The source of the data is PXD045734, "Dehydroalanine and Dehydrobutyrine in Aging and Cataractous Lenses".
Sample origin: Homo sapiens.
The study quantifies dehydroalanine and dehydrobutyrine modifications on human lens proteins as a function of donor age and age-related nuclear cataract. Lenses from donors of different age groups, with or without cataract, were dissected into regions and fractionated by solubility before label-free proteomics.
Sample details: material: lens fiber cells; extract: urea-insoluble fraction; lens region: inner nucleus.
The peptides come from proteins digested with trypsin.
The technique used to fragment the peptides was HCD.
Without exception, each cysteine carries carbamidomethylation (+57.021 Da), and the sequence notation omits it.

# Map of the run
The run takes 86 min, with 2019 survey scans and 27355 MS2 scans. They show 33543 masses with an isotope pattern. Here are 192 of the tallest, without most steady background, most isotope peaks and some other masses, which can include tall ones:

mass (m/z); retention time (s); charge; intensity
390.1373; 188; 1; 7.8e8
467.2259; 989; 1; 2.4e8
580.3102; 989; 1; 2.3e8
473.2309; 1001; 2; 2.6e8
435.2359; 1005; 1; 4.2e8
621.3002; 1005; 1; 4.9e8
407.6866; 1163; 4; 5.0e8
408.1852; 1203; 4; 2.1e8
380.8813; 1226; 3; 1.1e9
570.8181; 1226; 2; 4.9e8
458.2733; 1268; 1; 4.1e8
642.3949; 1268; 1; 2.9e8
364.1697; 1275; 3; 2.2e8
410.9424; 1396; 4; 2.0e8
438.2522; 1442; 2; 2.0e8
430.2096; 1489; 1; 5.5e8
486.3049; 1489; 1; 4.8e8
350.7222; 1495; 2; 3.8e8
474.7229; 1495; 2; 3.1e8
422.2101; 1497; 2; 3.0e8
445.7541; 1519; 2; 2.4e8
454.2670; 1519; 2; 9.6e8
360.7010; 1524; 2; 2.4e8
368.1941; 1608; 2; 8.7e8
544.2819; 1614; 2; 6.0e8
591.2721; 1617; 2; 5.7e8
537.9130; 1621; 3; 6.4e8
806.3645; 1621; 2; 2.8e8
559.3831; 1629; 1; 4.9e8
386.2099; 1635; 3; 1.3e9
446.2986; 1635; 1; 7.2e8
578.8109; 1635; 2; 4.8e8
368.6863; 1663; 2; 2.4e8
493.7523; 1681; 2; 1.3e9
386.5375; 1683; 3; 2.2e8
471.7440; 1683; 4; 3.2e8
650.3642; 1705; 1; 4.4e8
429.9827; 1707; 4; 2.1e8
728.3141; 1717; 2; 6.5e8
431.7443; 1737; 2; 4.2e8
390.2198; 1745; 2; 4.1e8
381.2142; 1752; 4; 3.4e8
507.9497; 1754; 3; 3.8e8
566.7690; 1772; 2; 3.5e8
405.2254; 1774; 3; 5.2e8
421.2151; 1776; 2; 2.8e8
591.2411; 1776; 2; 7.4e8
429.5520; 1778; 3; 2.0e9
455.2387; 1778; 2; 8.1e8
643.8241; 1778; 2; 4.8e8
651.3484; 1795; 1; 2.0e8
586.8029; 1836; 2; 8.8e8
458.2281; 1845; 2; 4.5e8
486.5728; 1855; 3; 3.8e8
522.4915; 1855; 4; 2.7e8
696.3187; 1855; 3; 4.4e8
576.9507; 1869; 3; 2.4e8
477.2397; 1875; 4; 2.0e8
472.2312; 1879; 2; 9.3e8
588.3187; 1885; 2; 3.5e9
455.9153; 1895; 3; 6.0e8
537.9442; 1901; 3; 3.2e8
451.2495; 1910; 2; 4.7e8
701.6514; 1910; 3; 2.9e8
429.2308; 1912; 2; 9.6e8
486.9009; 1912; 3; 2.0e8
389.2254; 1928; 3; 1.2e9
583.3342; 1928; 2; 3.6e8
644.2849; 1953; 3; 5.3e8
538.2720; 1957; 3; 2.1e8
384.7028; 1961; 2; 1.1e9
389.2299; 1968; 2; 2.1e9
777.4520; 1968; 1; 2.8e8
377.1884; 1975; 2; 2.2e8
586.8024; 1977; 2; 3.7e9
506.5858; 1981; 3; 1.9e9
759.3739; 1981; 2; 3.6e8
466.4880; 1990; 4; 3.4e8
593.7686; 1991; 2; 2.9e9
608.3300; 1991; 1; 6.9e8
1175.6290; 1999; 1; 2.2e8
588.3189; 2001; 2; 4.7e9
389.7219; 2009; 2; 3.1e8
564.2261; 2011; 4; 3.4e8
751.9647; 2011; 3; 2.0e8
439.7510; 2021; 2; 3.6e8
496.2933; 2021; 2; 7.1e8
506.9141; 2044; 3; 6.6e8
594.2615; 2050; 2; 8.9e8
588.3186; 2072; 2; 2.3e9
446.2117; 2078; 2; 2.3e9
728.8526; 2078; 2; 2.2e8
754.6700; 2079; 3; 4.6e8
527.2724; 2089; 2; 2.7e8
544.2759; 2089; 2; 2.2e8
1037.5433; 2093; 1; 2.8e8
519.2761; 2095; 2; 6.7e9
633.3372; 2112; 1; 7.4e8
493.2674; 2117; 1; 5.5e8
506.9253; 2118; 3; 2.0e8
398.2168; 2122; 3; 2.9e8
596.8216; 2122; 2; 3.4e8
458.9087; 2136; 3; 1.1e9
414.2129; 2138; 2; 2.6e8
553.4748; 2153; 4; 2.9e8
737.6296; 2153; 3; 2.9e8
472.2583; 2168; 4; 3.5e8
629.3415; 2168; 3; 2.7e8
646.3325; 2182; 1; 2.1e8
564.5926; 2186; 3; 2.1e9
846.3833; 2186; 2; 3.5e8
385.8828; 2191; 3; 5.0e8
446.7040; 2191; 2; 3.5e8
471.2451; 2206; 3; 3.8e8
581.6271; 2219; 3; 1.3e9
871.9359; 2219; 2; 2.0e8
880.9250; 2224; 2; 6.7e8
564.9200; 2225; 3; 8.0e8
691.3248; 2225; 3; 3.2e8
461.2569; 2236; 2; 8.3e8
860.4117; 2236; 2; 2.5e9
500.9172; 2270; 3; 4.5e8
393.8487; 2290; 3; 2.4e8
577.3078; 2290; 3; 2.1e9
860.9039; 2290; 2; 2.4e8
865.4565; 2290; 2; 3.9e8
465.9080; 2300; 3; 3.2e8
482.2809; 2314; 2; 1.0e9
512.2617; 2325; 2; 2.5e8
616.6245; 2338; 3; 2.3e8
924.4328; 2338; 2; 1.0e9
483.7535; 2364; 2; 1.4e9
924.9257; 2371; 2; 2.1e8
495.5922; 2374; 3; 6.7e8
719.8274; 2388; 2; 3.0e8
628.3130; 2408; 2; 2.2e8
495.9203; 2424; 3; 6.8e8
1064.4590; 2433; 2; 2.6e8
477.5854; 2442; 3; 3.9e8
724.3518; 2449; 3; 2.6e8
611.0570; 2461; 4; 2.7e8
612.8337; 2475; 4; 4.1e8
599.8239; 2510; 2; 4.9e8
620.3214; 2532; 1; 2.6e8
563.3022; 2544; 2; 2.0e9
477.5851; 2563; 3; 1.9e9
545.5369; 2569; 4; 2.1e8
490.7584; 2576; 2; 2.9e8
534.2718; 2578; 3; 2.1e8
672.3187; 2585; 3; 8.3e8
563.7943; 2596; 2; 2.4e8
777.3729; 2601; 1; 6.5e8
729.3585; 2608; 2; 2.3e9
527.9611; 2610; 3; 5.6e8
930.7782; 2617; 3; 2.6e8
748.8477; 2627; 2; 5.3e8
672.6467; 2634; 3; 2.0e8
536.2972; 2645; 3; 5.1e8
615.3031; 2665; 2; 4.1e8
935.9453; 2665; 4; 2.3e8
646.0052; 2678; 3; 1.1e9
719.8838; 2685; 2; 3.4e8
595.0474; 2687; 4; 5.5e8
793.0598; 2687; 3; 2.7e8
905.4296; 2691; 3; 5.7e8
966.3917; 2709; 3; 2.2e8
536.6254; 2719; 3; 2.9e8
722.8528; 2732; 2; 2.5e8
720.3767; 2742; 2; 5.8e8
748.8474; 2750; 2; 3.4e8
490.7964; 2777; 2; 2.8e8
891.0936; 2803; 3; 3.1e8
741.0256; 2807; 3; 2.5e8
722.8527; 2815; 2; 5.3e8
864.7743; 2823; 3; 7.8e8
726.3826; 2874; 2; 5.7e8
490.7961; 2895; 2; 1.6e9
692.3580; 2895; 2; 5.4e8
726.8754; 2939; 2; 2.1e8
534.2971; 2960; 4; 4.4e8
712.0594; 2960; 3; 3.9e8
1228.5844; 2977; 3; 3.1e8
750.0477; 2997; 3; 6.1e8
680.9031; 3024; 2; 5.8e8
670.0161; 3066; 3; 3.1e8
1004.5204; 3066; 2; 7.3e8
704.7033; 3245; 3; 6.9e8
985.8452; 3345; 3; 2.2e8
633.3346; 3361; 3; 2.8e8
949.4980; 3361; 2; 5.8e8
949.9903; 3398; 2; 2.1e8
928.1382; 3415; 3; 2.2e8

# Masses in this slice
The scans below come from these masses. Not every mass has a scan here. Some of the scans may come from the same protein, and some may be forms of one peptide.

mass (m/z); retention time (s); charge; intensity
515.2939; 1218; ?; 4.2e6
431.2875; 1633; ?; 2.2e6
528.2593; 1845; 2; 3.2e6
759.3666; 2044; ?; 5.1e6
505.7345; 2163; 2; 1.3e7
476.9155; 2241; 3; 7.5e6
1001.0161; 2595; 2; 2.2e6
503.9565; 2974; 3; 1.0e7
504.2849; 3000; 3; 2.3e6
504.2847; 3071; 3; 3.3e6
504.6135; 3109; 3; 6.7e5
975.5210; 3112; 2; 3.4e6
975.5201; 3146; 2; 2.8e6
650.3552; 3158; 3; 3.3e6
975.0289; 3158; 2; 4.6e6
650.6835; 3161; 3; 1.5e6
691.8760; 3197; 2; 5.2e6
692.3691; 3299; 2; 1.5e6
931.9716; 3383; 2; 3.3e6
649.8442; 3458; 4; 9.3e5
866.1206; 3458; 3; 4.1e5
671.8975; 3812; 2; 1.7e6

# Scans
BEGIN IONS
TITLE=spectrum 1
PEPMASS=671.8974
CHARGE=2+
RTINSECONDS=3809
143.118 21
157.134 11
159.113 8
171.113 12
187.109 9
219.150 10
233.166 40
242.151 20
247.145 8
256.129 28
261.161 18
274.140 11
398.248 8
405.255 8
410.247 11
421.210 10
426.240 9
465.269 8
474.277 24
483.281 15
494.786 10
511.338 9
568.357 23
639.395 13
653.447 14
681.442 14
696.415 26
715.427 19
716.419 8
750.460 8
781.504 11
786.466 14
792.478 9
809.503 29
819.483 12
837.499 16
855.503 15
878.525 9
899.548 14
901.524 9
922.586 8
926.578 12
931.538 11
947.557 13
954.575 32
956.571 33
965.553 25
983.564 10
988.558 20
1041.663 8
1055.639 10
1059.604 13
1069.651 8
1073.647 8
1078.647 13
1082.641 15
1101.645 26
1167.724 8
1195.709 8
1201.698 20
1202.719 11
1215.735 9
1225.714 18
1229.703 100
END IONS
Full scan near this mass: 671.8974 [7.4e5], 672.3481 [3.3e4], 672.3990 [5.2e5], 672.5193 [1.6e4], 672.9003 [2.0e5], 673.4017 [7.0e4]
Peak annotations:
mz,ion
261.161,y2
988.558,y8
494.786,y8 2+
1101.645,y9
242.151,b2
1082.641,b9
837.499,b7-NH3
Putative IDs:
1) QLIKSQRVQ(deam)NK: low
2) QLIKSQ(deam)RVQNK: low
Positional isomers that this scan does not fully resolve.
From: Phosphatidylinositol 3,4,5-trisphosphate 5-phosphatase 2 (INPPL1, O15357)

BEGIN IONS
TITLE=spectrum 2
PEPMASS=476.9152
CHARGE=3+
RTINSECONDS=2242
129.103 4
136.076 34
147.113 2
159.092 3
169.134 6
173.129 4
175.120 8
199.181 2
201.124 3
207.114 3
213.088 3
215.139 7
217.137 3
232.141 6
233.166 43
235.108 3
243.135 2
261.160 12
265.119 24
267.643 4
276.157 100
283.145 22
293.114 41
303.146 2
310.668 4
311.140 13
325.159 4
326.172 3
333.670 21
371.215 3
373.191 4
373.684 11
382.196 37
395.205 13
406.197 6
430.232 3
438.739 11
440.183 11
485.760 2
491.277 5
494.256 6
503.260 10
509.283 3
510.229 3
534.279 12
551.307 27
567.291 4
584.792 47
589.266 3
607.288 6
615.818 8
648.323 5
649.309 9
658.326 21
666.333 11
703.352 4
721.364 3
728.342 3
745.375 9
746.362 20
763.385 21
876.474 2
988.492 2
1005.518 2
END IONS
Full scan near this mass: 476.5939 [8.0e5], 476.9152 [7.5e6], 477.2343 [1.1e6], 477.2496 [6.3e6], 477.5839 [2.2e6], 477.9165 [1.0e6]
Peak annotations:
mz,ion
147.113,y1
649.309,y5
325.159,y5 2+
876.474,y7
438.739,y7 2+
293.114,b2
406.197,b3
129.103,y1-H2O
430.232,y7-NH3 2+
265.119,a2
136.076,imm(Y)
Putative IDs:
1) EYLFKVCARN(deam)K: medium
2) EYLFKVCAR(cit)NK: very low
Positional isomers that this scan does not fully resolve.
From: Titin (TTN, Q8WZ42)

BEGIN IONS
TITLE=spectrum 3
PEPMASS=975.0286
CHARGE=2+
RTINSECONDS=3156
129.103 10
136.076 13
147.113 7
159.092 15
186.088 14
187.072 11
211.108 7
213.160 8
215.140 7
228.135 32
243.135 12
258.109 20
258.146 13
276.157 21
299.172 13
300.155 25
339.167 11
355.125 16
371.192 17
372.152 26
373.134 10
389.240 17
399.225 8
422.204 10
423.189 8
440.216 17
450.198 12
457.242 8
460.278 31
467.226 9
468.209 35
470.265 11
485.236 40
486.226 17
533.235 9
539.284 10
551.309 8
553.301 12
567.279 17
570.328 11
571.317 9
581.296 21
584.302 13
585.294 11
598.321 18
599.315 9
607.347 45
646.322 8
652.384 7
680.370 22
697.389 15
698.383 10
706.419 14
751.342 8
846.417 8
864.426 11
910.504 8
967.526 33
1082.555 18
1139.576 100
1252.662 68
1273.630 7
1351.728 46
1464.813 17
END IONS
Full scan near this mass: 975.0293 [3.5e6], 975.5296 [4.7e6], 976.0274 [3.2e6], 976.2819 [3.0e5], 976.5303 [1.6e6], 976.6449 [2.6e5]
Peak annotations:
mz,ion
147.113,y1
276.157,y2
389.240,y3
460.278,y4
607.347,y5
706.419,y6
910.504,y8
967.526,y9
1082.555,y10
1139.576,y11
1252.662,y12
1351.728,y13
1464.813,y14
228.135,b2
299.172,b3
485.236,b5
598.321,b6
697.389,b7
129.103,y1-H2O
258.146,y2-H2O
211.108,b2-NH3
339.167,b4-NH3
467.226,b5-H2O
468.209,b5-NH3
581.296,b6-NH3
680.370,b7-NH3
457.242,a5
570.328,a6
186.088,internal NA
187.072,internal GE
213.160,internal IV
215.140,internal EI-CO
243.135,internal EI
258.109,internal AGE
300.155,internal GEI
371.192,internal AGEI
372.152,internal NAGE
399.225,internal GEIV
Putative IDs:
1) LNAGEIVIGDGGFVFALEK: high
From: Betaine--homocysteine S-methyltransferase 1 (BHMT, Q93088)

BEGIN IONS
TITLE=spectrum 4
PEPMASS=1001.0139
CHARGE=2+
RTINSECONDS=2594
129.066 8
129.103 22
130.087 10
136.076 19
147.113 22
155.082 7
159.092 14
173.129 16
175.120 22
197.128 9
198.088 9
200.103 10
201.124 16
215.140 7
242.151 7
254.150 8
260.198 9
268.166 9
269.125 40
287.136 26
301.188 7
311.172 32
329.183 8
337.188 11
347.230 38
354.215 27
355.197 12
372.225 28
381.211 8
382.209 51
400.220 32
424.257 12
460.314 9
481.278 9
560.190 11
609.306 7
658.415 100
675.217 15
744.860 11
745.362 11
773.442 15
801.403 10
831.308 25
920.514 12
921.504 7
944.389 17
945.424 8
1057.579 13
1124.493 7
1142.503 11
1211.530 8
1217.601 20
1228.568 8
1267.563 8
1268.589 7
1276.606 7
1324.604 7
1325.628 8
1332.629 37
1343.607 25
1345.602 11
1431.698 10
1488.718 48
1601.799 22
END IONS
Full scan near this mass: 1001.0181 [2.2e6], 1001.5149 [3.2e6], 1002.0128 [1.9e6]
Peak annotations:
mz,ion
147.113,y1
260.198,y2
347.230,y3
460.314,y4
658.415,y6
773.442,y7
920.514,y8
1057.579,y9
1217.601,y10
609.306,y10 2+
1332.629,y11
1431.698,y12
1488.718,y13
744.860,y13 2+
1601.799,y14
801.403,y14 2+
129.066,b2
200.103,b3
287.136,b4
400.220,b5
1343.607,b13
129.103,y1-H2O
130.087,y1-NH3
269.125,b4-H2O
382.209,b5-H2O
372.225,a5
173.129,internal SI-CO
197.128,internal TI-H2O
201.124,internal SI
215.140,internal TI
329.183,internal GASI
560.190,internal N(deam)CHF
745.362,y13 2+ isotope
Putative IDs:
1) AGASIIGVN(deam)CHFDPTISLK: high
From: Betaine--homocysteine S-methyltransferase 1 (BHMT, Q93088)

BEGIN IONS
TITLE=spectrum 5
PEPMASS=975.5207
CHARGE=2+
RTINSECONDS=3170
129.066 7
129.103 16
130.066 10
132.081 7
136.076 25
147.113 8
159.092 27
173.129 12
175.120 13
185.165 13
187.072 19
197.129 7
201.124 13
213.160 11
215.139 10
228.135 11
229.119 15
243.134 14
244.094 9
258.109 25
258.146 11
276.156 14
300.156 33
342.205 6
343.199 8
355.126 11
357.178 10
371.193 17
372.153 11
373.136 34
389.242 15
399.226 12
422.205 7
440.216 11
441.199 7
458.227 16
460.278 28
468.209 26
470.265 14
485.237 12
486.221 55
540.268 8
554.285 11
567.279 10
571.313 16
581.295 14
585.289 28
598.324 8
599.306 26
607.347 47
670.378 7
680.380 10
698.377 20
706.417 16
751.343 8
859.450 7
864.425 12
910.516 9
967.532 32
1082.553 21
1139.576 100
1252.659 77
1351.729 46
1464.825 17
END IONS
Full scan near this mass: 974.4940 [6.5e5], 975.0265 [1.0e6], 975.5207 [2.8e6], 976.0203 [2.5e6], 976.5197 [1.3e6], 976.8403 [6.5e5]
Against scan 3, this peptide measures about 0.98 Da heavier. Shared peaks include that scan's y5, y6, y9, y10, y11, y12, y13 and y14. Shifted by that mass: that scan's b2 to 229.119, b3 to 300.156, b5 to 486.221, b6 to 599.306, b7 to 698.377.
Peak annotations:
mz,ion
147.113,y1
276.156,y2
389.242,y3
460.278,y4
607.347,y5
706.417,y6
967.532,y9
1082.553,y10
1139.576,y11
1252.659,y12
1351.729,y13
1464.825,y14
229.119,b2
300.156,b3
357.178,b4
486.221,b5
599.306,b6
698.377,b7
129.103,y1-H2O
258.146,y2-H2O
468.209,b5-H2O
581.295,b6-H2O
201.124,a2
458.227,a5
571.313,a6
670.378,a7
129.066,internal AG
185.165,internal IV-CO
187.072,internal N(deam)A
213.160,internal IV
215.139,internal EI-CO
243.134,internal EI
244.094,internal N(deam)AG
258.109,internal AGE
342.205,internal EIV
371.193,internal AGEI
373.136,internal N(deam)AGE
399.226,internal GEIV
Putative IDs:
1) LN(deam)AGEIVIGDGGFVFALEK: high
From: Betaine--homocysteine S-methyltransferase 1 (BHMT, Q93088)

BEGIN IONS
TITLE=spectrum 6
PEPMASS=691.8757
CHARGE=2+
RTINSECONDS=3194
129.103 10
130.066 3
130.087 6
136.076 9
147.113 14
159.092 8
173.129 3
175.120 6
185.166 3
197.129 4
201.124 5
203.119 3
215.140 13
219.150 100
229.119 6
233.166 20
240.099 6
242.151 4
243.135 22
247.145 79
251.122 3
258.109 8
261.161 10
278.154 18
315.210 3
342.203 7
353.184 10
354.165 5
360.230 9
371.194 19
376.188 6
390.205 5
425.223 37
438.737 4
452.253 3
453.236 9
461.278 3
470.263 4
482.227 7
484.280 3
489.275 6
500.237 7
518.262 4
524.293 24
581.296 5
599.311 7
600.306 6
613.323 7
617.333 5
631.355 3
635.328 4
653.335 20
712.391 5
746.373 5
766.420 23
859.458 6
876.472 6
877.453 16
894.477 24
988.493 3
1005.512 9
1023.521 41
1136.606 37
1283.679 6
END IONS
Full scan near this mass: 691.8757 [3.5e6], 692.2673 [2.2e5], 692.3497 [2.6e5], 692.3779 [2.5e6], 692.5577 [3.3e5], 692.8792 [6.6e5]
Peak annotations:
mz,ion
147.113,y1
278.154,y2
425.223,y3
524.293,y4
653.335,y5
766.420,y6
894.477,y7
1023.521,y8
1136.606,y9
1283.679,y10
247.145,b2
360.230,b3
489.275,b4
617.333,b5
859.458,b7
129.103,y1-H2O
130.087,y1-NH3
635.328,y5-H2O
876.472,y7-H2O
877.453,y7-NH3
438.737,y7-H2O 2+
1005.512,y8-H2O
600.306,b5-NH3
219.150,a2
461.278,a4
201.124,internal EV-CO
215.140,internal LQ(deam)-CO
229.119,internal EV
233.166,internal FL-CO
242.151,internal QL
243.135,internal LQ(deam)
258.109,internal Q(deam)Q
261.161,internal FL
342.203,internal LEV
371.194,internal LQ(deam)Q
376.188,internal EVF
390.205,internal FLQ(deam)
470.263,internal QLEV
484.280,internal LQ(deam)QL
500.237,internal Q(deam)QLE
518.262,internal FLQ(deam)Q
Putative IDs:
1) VFLQ(deam)QLEVFMK: high
From: Betaine--homocysteine S-methyltransferase 1 (BHMT, Q93088)

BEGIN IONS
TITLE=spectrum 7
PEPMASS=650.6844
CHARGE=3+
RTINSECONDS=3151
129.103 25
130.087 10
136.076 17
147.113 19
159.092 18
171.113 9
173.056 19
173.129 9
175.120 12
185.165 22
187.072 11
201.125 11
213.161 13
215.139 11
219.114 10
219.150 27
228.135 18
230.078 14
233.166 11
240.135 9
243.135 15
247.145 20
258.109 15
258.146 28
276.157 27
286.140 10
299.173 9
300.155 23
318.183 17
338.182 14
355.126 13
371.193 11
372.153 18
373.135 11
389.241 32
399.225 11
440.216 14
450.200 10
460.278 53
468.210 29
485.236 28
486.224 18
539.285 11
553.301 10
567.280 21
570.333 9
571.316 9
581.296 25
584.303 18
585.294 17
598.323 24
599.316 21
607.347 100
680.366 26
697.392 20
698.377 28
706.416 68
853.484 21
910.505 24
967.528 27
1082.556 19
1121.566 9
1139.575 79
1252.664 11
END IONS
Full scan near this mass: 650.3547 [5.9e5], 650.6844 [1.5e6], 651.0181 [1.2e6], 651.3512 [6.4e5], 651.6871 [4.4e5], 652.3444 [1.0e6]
Peak annotations:
mz,ion
147.113,y1
276.157,y2
389.241,y3
460.278,y4
607.347,y5
706.416,y6
853.484,y7
910.505,y8
967.528,y9
1082.556,y10
1139.575,y11
1252.664,y12
228.135,b2
299.173,b3
485.236,b5
598.323,b6
697.392,b7
129.103,y1-H2O
130.087,y1-NH3
258.146,y2-H2O
1121.566,y11-H2O
338.182,b4-H2O
468.210,b5-NH3
581.296,b6-NH3
680.366,b7-NH3
171.113,internal IG
173.056,internal GD
185.165,internal IV-CO
187.072,internal GE
213.161,internal IV
215.139,internal EI-CO
219.114,internal FA
219.150,internal FV-CO
230.078,internal GDG
243.135,internal EI
247.145,internal FV
258.109,internal AGE
286.140,internal IGD
300.155,internal GEI
318.183,internal VFA
371.193,internal AGEI
372.153,internal NAGE
399.225,internal GEIV
Putative IDs:
1) LNAGEIVIGDGGFVFALEK picked at isotope +1: fairly high
From: Betaine--homocysteine S-methyltransferase 1 (BHMT, Q93088)

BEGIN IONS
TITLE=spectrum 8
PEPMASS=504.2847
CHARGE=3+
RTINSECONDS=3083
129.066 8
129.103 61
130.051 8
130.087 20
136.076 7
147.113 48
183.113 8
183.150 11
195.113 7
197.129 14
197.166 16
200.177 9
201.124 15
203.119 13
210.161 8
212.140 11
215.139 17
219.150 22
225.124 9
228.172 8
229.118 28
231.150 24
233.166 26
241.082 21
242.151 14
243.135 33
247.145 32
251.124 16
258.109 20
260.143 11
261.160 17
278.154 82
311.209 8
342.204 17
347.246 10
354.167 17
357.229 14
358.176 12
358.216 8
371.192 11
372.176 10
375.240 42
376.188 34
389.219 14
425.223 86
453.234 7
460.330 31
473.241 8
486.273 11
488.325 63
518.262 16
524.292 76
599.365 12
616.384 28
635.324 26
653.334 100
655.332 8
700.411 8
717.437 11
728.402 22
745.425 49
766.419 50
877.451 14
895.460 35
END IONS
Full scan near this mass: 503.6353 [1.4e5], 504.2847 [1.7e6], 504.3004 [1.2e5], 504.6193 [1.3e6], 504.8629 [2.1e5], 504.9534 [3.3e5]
Relative to scan 6, the neutral mass is about 128.10 Da heavier. Shared peaks include scan 6's y1, y2, y3, y4, y5 and y6. Shifted by that mass: scan 6's b2 to 375.240 (b3 here), b3 to 488.325 (b4 here), b5 to 745.425 (b6 here).
Peak annotations:
mz,ion
147.113,y1
278.154,y2
425.223,y3
524.292,y4
653.334,y5
766.419,y6
895.460,y7
228.172,b2
375.240,b3
488.325,b4
616.384,b5
745.425,b6
129.103,y1-H2O
130.087,y1-NH3
260.143,y2-H2O
635.324,y5-H2O
877.451,y7-H2O
210.161,b2-H2O
357.229,b3-H2O
358.216,b3-NH3
728.402,b6-NH3
200.177,a2
347.246,a3
460.330,a4
717.437,a6
201.124,internal EV-CO
215.139,internal Q(deam)L-CO
219.150,internal VF-CO
229.118,internal EV
233.166,internal FL-CO
242.151,internal LQ
243.135,internal Q(deam)L
247.145,internal VF
258.109,internal QQ(deam)
261.160,internal FL
342.204,internal LEV
354.167,internal Q(deam)LE-H2O
358.176,internal EVF-H2O
371.192,internal LQQ(deam)
372.176,internal Q(deam)LE
376.188,internal EVF
389.219,internal FLQ
518.262,internal FLQQ(deam)
Putative IDs:
1) KVFLQQ(deam)LEVFMK: high
From: Betaine--homocysteine S-methyltransferase 1 (BHMT, Q93088)

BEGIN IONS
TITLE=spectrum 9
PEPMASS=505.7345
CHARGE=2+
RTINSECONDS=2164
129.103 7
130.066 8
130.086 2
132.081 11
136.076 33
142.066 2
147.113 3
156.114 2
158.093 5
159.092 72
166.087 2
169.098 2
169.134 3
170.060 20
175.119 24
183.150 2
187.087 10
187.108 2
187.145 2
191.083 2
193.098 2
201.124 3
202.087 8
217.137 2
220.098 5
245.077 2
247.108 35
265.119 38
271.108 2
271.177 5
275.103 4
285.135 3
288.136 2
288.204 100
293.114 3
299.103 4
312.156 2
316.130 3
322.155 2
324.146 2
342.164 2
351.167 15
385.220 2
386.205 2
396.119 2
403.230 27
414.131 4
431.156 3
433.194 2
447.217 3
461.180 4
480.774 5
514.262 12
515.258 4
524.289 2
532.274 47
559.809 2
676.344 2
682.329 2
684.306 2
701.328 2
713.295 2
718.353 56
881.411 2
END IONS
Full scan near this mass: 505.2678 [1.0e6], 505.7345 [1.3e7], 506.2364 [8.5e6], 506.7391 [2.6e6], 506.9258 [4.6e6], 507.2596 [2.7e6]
Peak annotations:
mz,ion
175.119,y1
288.204,y2
403.230,y3
532.274,y4
718.353,y5
881.411,y6
293.114,b2
158.093,y1-NH3
271.177,y2-NH3
385.220,y3-H2O
386.205,y3-NH3
514.262,y4-H2O
701.328,y5-NH3
351.167,y5-NH3 2+
275.103,b2-H2O
461.180,b3-H2O
265.119,a2
245.077,internal EN(deam)
288.136,internal WE-CO
316.130,internal WE
431.156,internal WEN(deam)
136.076,imm(Y)
159.092,imm(W)
Putative IDs:
1) EYWEN(deam)LR: high
From: Betaine--homocysteine S-methyltransferase 1 (BHMT, Q93088)

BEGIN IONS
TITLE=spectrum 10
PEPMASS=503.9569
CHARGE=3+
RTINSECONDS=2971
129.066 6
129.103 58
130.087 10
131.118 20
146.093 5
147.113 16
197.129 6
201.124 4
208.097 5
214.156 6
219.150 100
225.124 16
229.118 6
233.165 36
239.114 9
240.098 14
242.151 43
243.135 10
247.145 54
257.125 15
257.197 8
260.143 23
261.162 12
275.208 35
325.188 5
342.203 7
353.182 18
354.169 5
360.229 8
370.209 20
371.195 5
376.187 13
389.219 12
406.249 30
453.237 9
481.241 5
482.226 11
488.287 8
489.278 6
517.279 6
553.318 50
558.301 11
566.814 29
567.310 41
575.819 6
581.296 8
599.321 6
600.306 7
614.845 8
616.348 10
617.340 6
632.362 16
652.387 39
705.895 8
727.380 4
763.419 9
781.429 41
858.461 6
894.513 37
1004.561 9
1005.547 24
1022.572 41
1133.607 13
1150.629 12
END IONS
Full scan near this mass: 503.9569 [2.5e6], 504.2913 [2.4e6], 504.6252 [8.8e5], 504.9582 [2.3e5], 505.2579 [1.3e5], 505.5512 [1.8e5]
Relative to scan 6, this peptide measures about 127.11 Da heavier. The peaks in common include scan 6's b2, b3 and y1. Shifted by that mass: scan 6's y8 to 1150.629 (y9 here).
Peak annotations:
mz,ion
147.113,y1
275.208,y2
406.249,y3
553.318,y4
652.387,y5
781.429,y6
894.513,y7
1022.572,y8
1150.629,y9
575.819,y9 2+
632.362,y10 2+
705.895,y11 2+
247.145,b2
360.229,b3
488.287,b4
616.348,b5
129.103,y1-H2O
130.087,y1-NH3
257.197,y2-H2O
389.219,y3-NH3
763.419,y6-H2O
1004.561,y8-H2O
1005.547,y8-NH3
1133.607,y9-NH3
566.814,y9-H2O 2+
567.310,y9-NH3 2+
599.321,b5-NH3
219.150,a2
201.124,internal EV-CO
214.156,internal LQ-CO
225.124,internal LE-H2O
229.118,internal EV
233.165,internal FL-CO
242.151,internal LQ
243.135,internal LE
257.125,internal QQ
260.143,internal MK
261.162,internal FL
342.203,internal LEV
353.182,internal QLE-H2O
370.209,internal LQQ
371.195,internal QLE
376.187,internal EVF
517.279,internal FLQQ
Putative IDs:
1) VFLQQLEVFMKK: high
From: Betaine--homocysteine S-methyltransferase 1 (BHMT, Q93088)

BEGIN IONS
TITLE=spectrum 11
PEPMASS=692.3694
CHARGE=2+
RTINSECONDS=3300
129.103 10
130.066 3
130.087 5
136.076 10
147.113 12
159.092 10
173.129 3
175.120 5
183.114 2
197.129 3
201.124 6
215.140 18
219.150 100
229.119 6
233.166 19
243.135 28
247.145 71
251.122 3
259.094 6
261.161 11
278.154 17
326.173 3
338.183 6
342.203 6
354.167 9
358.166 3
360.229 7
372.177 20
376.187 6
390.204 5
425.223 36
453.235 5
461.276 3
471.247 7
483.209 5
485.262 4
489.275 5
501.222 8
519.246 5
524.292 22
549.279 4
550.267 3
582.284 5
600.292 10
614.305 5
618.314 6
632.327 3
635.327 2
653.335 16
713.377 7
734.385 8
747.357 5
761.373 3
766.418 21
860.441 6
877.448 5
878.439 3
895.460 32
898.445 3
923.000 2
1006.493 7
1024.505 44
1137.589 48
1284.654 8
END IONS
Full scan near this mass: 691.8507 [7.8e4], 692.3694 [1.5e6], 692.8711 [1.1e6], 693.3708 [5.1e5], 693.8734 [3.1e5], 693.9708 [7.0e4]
Relative to scan 6, this peptide measures about 0.99 Da heavier. Recurring here: scan 6's b3, b4, y1, y2, y3, y4, y5 and y6. Moved by the same mass: scan 6's b5 to 618.314, b7 to 860.441, y7 to 895.460, y8 to 1024.505, y9 to 1137.589.
Peak annotations:
mz,ion
147.113,y1
278.154,y2
425.223,y3
524.292,y4
653.335,y5
766.418,y6
895.460,y7
1024.505,y8
1137.589,y9
1284.654,y10
247.145,b2
360.229,b3
489.275,b4
618.314,b5
860.441,b7
129.103,y1-H2O
130.087,y1-NH3
635.327,y5-H2O
877.448,y7-H2O
878.439,y7-NH3
1006.493,y8-H2O
219.150,a2
461.276,a4
201.124,internal EV-CO
215.140,internal LQ(deam)-CO
229.119,internal EV
233.166,internal FL-CO
243.135,internal LQ(deam)
259.094,internal Q(deam)Q(deam)
261.161,internal FL
342.203,internal LEV
372.177,internal LQ(deam)Q(deam)
376.187,internal EVF
390.204,internal FLQ(deam)
471.247,internal Q(deam)LEV
485.262,internal LQ(deam)Q(deam)L
501.222,internal Q(deam)Q(deam)LE
519.246,internal FLQ(deam)Q(deam)
Putative IDs:
1) VFLQ(deam)Q(deam)LEVFMK: high
From: Betaine--homocysteine S-methyltransferase 1 (BHMT, Q93088)

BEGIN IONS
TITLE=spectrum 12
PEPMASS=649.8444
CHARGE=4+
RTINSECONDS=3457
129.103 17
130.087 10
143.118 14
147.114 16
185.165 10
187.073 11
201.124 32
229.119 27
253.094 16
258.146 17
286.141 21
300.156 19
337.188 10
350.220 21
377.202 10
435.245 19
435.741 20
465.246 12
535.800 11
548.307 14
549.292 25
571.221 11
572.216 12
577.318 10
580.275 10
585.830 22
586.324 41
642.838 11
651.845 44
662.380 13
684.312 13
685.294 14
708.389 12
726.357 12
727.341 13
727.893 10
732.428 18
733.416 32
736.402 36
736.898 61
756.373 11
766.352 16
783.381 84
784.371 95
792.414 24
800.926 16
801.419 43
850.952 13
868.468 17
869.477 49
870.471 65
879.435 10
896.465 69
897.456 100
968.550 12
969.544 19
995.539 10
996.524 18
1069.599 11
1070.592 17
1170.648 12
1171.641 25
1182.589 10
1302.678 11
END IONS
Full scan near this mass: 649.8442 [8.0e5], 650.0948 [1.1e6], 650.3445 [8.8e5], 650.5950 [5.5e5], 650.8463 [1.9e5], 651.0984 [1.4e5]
Peak annotations:
mz,ion
147.114,y1
377.202,y3
549.292,y5
662.380,y6
733.416,y7
870.471,y8
435.741,y8 2+
969.544,y9
1070.592,y10
535.800,y10 2+
1171.641,y11
586.324,y11 2+
1302.678,y12
651.845,y12 2+
708.389,y13 2+
736.898,y14 2+
801.419,y15 2+
850.952,y16 2+
350.220,b3
465.246,b4
726.357,b6
783.381,b7
896.465,b8
995.539,b9
129.103,y1-H2O
130.087,y1-NH3
258.146,y2-H2O
577.318,y11-H2O 2+
642.838,y12-H2O 2+
727.893,y14-H2O 2+
792.414,y15-H2O 2+
766.352,b7-NH3
879.435,b8-NH3
185.165,a2
868.468,a8
187.073,internal EG
201.124,internal TV
229.119,internal VE
253.094,internal HD
286.141,internal VEG
300.156,internal EGL
Putative IDs:
1) VIHDNFGIVEGLMTTVHAITATQ(deam)K: fairly high
From: Glyceraldehyde-3-phosphate dehydrogenase (GAPDH, P04406)

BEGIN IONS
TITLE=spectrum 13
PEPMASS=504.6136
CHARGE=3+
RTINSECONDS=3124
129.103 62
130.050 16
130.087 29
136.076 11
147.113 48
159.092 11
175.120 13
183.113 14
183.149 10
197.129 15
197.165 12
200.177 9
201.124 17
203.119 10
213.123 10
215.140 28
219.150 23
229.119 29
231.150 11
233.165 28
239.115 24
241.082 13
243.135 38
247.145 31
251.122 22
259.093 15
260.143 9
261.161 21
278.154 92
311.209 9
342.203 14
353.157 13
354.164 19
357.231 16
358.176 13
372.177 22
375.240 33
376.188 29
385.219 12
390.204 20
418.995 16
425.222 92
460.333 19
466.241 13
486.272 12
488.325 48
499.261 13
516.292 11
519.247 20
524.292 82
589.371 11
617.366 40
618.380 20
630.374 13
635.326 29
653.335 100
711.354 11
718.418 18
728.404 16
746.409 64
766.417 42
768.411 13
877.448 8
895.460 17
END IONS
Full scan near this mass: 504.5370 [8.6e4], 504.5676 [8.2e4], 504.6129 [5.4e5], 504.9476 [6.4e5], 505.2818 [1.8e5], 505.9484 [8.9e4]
Compared with scan 8, the neutral mass is about 0.99 Da heavier. The peaks in common include scan 8's b4, y1, y2, y3, y4, y5, y6 and y7. Moved by the same mass: that scan's b5 to 617.366, b6 to 746.409.
Peak annotations:
mz,ion
147.113,y1
278.154,y2
425.222,y3
524.292,y4
653.335,y5
766.417,y6
895.460,y7
375.240,b3
488.325,b4
617.366,b5
746.409,b6
129.103,y1-H2O
130.087,y1-NH3
260.143,y2-H2O
635.326,y5-H2O
877.448,y7-H2O
357.231,b3-H2O
728.404,b6-H2O
200.177,a2
589.371,a5
718.418,a6
201.124,internal EV-CO
215.140,internal LQ(deam)-CO
219.150,internal VF-CO
229.119,internal EV
233.165,internal FL-CO
243.135,internal LQ(deam)
247.145,internal VF
259.093,internal Q(deam)Q(deam)
261.161,internal FL
342.203,internal LEV
358.176,internal EVF-H2O
372.177,internal LQ(deam)Q(deam)
376.188,internal EVF
390.204,internal FLQ(deam)
519.247,internal FLQ(deam)Q(deam)
Putative IDs:
1) KVFLQ(deam)Q(deam)LEVFMK: high
From: Betaine--homocysteine S-methyltransferase 1 (BHMT, Q93088)

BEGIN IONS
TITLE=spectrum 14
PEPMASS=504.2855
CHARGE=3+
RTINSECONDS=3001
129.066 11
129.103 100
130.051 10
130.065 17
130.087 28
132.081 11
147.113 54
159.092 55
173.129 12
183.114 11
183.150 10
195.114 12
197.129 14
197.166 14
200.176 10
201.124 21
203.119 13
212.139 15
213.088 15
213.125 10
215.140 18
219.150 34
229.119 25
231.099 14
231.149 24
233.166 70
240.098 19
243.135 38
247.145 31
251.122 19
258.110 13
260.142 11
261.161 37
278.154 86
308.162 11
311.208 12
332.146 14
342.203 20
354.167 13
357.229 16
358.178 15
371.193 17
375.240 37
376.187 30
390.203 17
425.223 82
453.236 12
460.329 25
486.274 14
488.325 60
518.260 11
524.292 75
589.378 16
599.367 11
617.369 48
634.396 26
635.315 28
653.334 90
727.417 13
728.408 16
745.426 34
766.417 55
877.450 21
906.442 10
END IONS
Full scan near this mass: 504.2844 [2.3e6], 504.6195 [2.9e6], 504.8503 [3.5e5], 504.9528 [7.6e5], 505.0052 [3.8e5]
Same precursor as scan 8. A modification may sit on another residue here, which would move the fragments between the two sites. Shared peaks include scan 8's b4, b6, y1, y2, y3, y4, y5 and y6.
Peak annotations:
mz,ion
147.113,y1
278.154,y2
425.223,y3
524.292,y4
653.334,y5
766.417,y6
375.240,b3
488.325,b4
617.369,b5
745.426,b6
129.103,y1-H2O
130.087,y1-NH3
260.142,y2-H2O
877.450,y7-NH3
357.229,b3-H2O
727.417,b6-H2O
200.176,a2
460.329,a4
201.124,internal EV-CO
215.140,internal LQ(deam)-CO
219.150,internal VF-CO
229.119,internal EV
233.166,internal FL-CO
243.135,internal LQ(deam)
247.145,internal VF
258.110,internal Q(deam)Q
261.161,internal FL
342.203,internal LEV
358.178,internal EVF-H2O
371.193,internal LQ(deam)Q
376.187,internal EVF
390.203,internal FLQ(deam)
518.260,internal FLQ(deam)Q
Putative IDs:
1) KVFLQ(deam)QLEVFMK: high
From: Betaine--homocysteine S-methyltransferase 1 (BHMT, Q93088)

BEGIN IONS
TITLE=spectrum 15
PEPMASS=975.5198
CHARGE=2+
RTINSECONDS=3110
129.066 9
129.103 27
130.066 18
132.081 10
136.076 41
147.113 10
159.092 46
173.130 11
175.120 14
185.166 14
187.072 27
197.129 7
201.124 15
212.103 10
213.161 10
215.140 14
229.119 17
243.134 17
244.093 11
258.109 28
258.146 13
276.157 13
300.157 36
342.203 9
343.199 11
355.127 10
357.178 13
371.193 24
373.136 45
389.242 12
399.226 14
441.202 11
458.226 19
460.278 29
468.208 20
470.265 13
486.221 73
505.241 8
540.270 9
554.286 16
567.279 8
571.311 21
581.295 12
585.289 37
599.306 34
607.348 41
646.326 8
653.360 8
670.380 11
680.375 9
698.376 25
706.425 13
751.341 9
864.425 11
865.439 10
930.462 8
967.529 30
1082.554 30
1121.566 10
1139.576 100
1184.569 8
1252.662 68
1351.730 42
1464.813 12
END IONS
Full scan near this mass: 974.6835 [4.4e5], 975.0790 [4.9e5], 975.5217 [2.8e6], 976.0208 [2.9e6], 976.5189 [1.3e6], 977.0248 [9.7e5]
The same precursor as scan 5. Recurring here: that scan's y4, y5, y9, y10, y11, y12, y13 and y14.
Peak annotations:
mz,ion
147.113,y1
276.157,y2
389.242,y3
460.278,y4
607.348,y5
967.529,y9
1082.554,y10
1139.576,y11
1252.662,y12
1351.730,y13
1464.813,y14
229.119,b2
300.157,b3
357.178,b4
486.221,b5
599.306,b6
698.376,b7
129.103,y1-H2O
258.146,y2-H2O
1121.566,y11-H2O
468.208,b5-H2O
581.295,b6-H2O
201.124,a2
458.226,a5
571.311,a6
670.380,a7
129.066,internal AG
185.166,internal IV-CO
187.072,internal N(deam)A
213.161,internal IV
215.140,internal EI-CO
243.134,internal EI
244.093,internal N(deam)AG
258.109,internal AGE
342.203,internal EIV
371.193,internal AGEI
373.136,internal N(deam)AGE
399.226,internal GEIV
Putative IDs:
1) LN(deam)AGEIVIGDGGFVFALEK: high
From: Betaine--homocysteine S-methyltransferase 1 (BHMT, Q93088)

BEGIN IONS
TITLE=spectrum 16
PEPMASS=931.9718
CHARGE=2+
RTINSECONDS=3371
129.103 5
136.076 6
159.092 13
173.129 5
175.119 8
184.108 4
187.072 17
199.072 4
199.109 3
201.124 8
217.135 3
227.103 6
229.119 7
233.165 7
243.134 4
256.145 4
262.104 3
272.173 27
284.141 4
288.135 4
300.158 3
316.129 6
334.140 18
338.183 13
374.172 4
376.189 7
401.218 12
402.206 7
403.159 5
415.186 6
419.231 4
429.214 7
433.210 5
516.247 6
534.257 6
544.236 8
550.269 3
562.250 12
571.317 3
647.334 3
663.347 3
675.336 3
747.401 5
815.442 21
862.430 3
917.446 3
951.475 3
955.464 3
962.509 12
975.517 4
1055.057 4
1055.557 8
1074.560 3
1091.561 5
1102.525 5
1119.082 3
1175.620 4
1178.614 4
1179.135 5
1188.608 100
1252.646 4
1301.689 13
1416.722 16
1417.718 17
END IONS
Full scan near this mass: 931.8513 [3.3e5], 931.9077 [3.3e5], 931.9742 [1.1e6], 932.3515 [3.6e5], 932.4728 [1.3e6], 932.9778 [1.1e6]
Peak annotations:
mz,ion
175.119,y1
272.173,y2
401.218,y3
571.317,y5
815.442,y7
962.509,y8
1091.561,y9
1188.608,y10
1301.689,y11
1416.722,y12
187.072,b2
334.140,b3
562.250,b5
675.336,b6
316.129,b3-H2O
429.214,b4-H2O
544.236,b5-H2O
534.257,a5
199.109,internal PE-CO
201.124,internal ID-CO
227.103,internal PE
229.119,internal ID
243.134,internal LE
300.158,internal GLE
374.172,internal PEF
376.189,internal FID
433.210,internal GFID
1417.718,y12 isotope
Putative IDs:
1) Q(deam)GFIDLPEFPFGLEPR: high
From: Betaine--homocysteine S-methyltransferase 1 (BHMT, Q93088)

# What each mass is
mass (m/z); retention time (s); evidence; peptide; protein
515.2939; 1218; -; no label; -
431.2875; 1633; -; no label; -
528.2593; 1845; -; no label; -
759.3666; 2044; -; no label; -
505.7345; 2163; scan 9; EYWEN(deam)LR; BHMT
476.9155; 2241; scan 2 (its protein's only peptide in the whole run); EYLFKVCARN(deam)K (site uncertain); TTN (rests on one peptide)
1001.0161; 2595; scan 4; AGASIIGVN(deam)CHFDPTISLK; BHMT
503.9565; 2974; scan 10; VFLQQLEVFMKK; BHMT
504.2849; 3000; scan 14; KVFLQ(deam)QLEVFMK; BHMT
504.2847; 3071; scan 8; KVFLQQ(deam)LEVFMK; BHMT
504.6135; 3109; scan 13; KVFLQ(deam)Q(deam)LEVFMK; BHMT
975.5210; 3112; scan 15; LN(deam)AGEIVIGDGGFVFALEK; BHMT
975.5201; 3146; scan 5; LN(deam)AGEIVIGDGGFVFALEK; BHMT
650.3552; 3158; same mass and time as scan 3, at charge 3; LNAGEIVIGDGGFVFALEK; BHMT
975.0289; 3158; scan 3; LNAGEIVIGDGGFVFALEK; BHMT
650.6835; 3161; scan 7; LNAGEIVIGDGGFVFALEK picked at isotope +1; BHMT
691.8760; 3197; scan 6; VFLQ(deam)QLEVFMK; BHMT
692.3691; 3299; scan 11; VFLQ(deam)Q(deam)LEVFMK; BHMT
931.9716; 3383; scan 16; Q(deam)GFIDLPEFPFGLEPR; BHMT
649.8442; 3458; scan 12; VIHDNFGIVEGLMTTVHAITATQ(deam)K; GAPDH
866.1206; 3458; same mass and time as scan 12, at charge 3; VIHDNFGIVEGLMTTVHAITATQ(deam)K; GAPDH
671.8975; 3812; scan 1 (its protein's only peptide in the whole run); QLIKSQRVQ(deam)NK (site uncertain); INPPL1 (rests on one peptide)

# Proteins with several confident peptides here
- Scans 3, 4, 5, 6, 7, 8, 9, 10, 11, 13, 14, 15 and 16: 7 peptides of Betaine--homocysteine S-methyltransferase 1 (BHMT, Q93088). These scans cover residues 17-35, 139-151, 208-226, 259-274 and 350-356 of its 406 residues.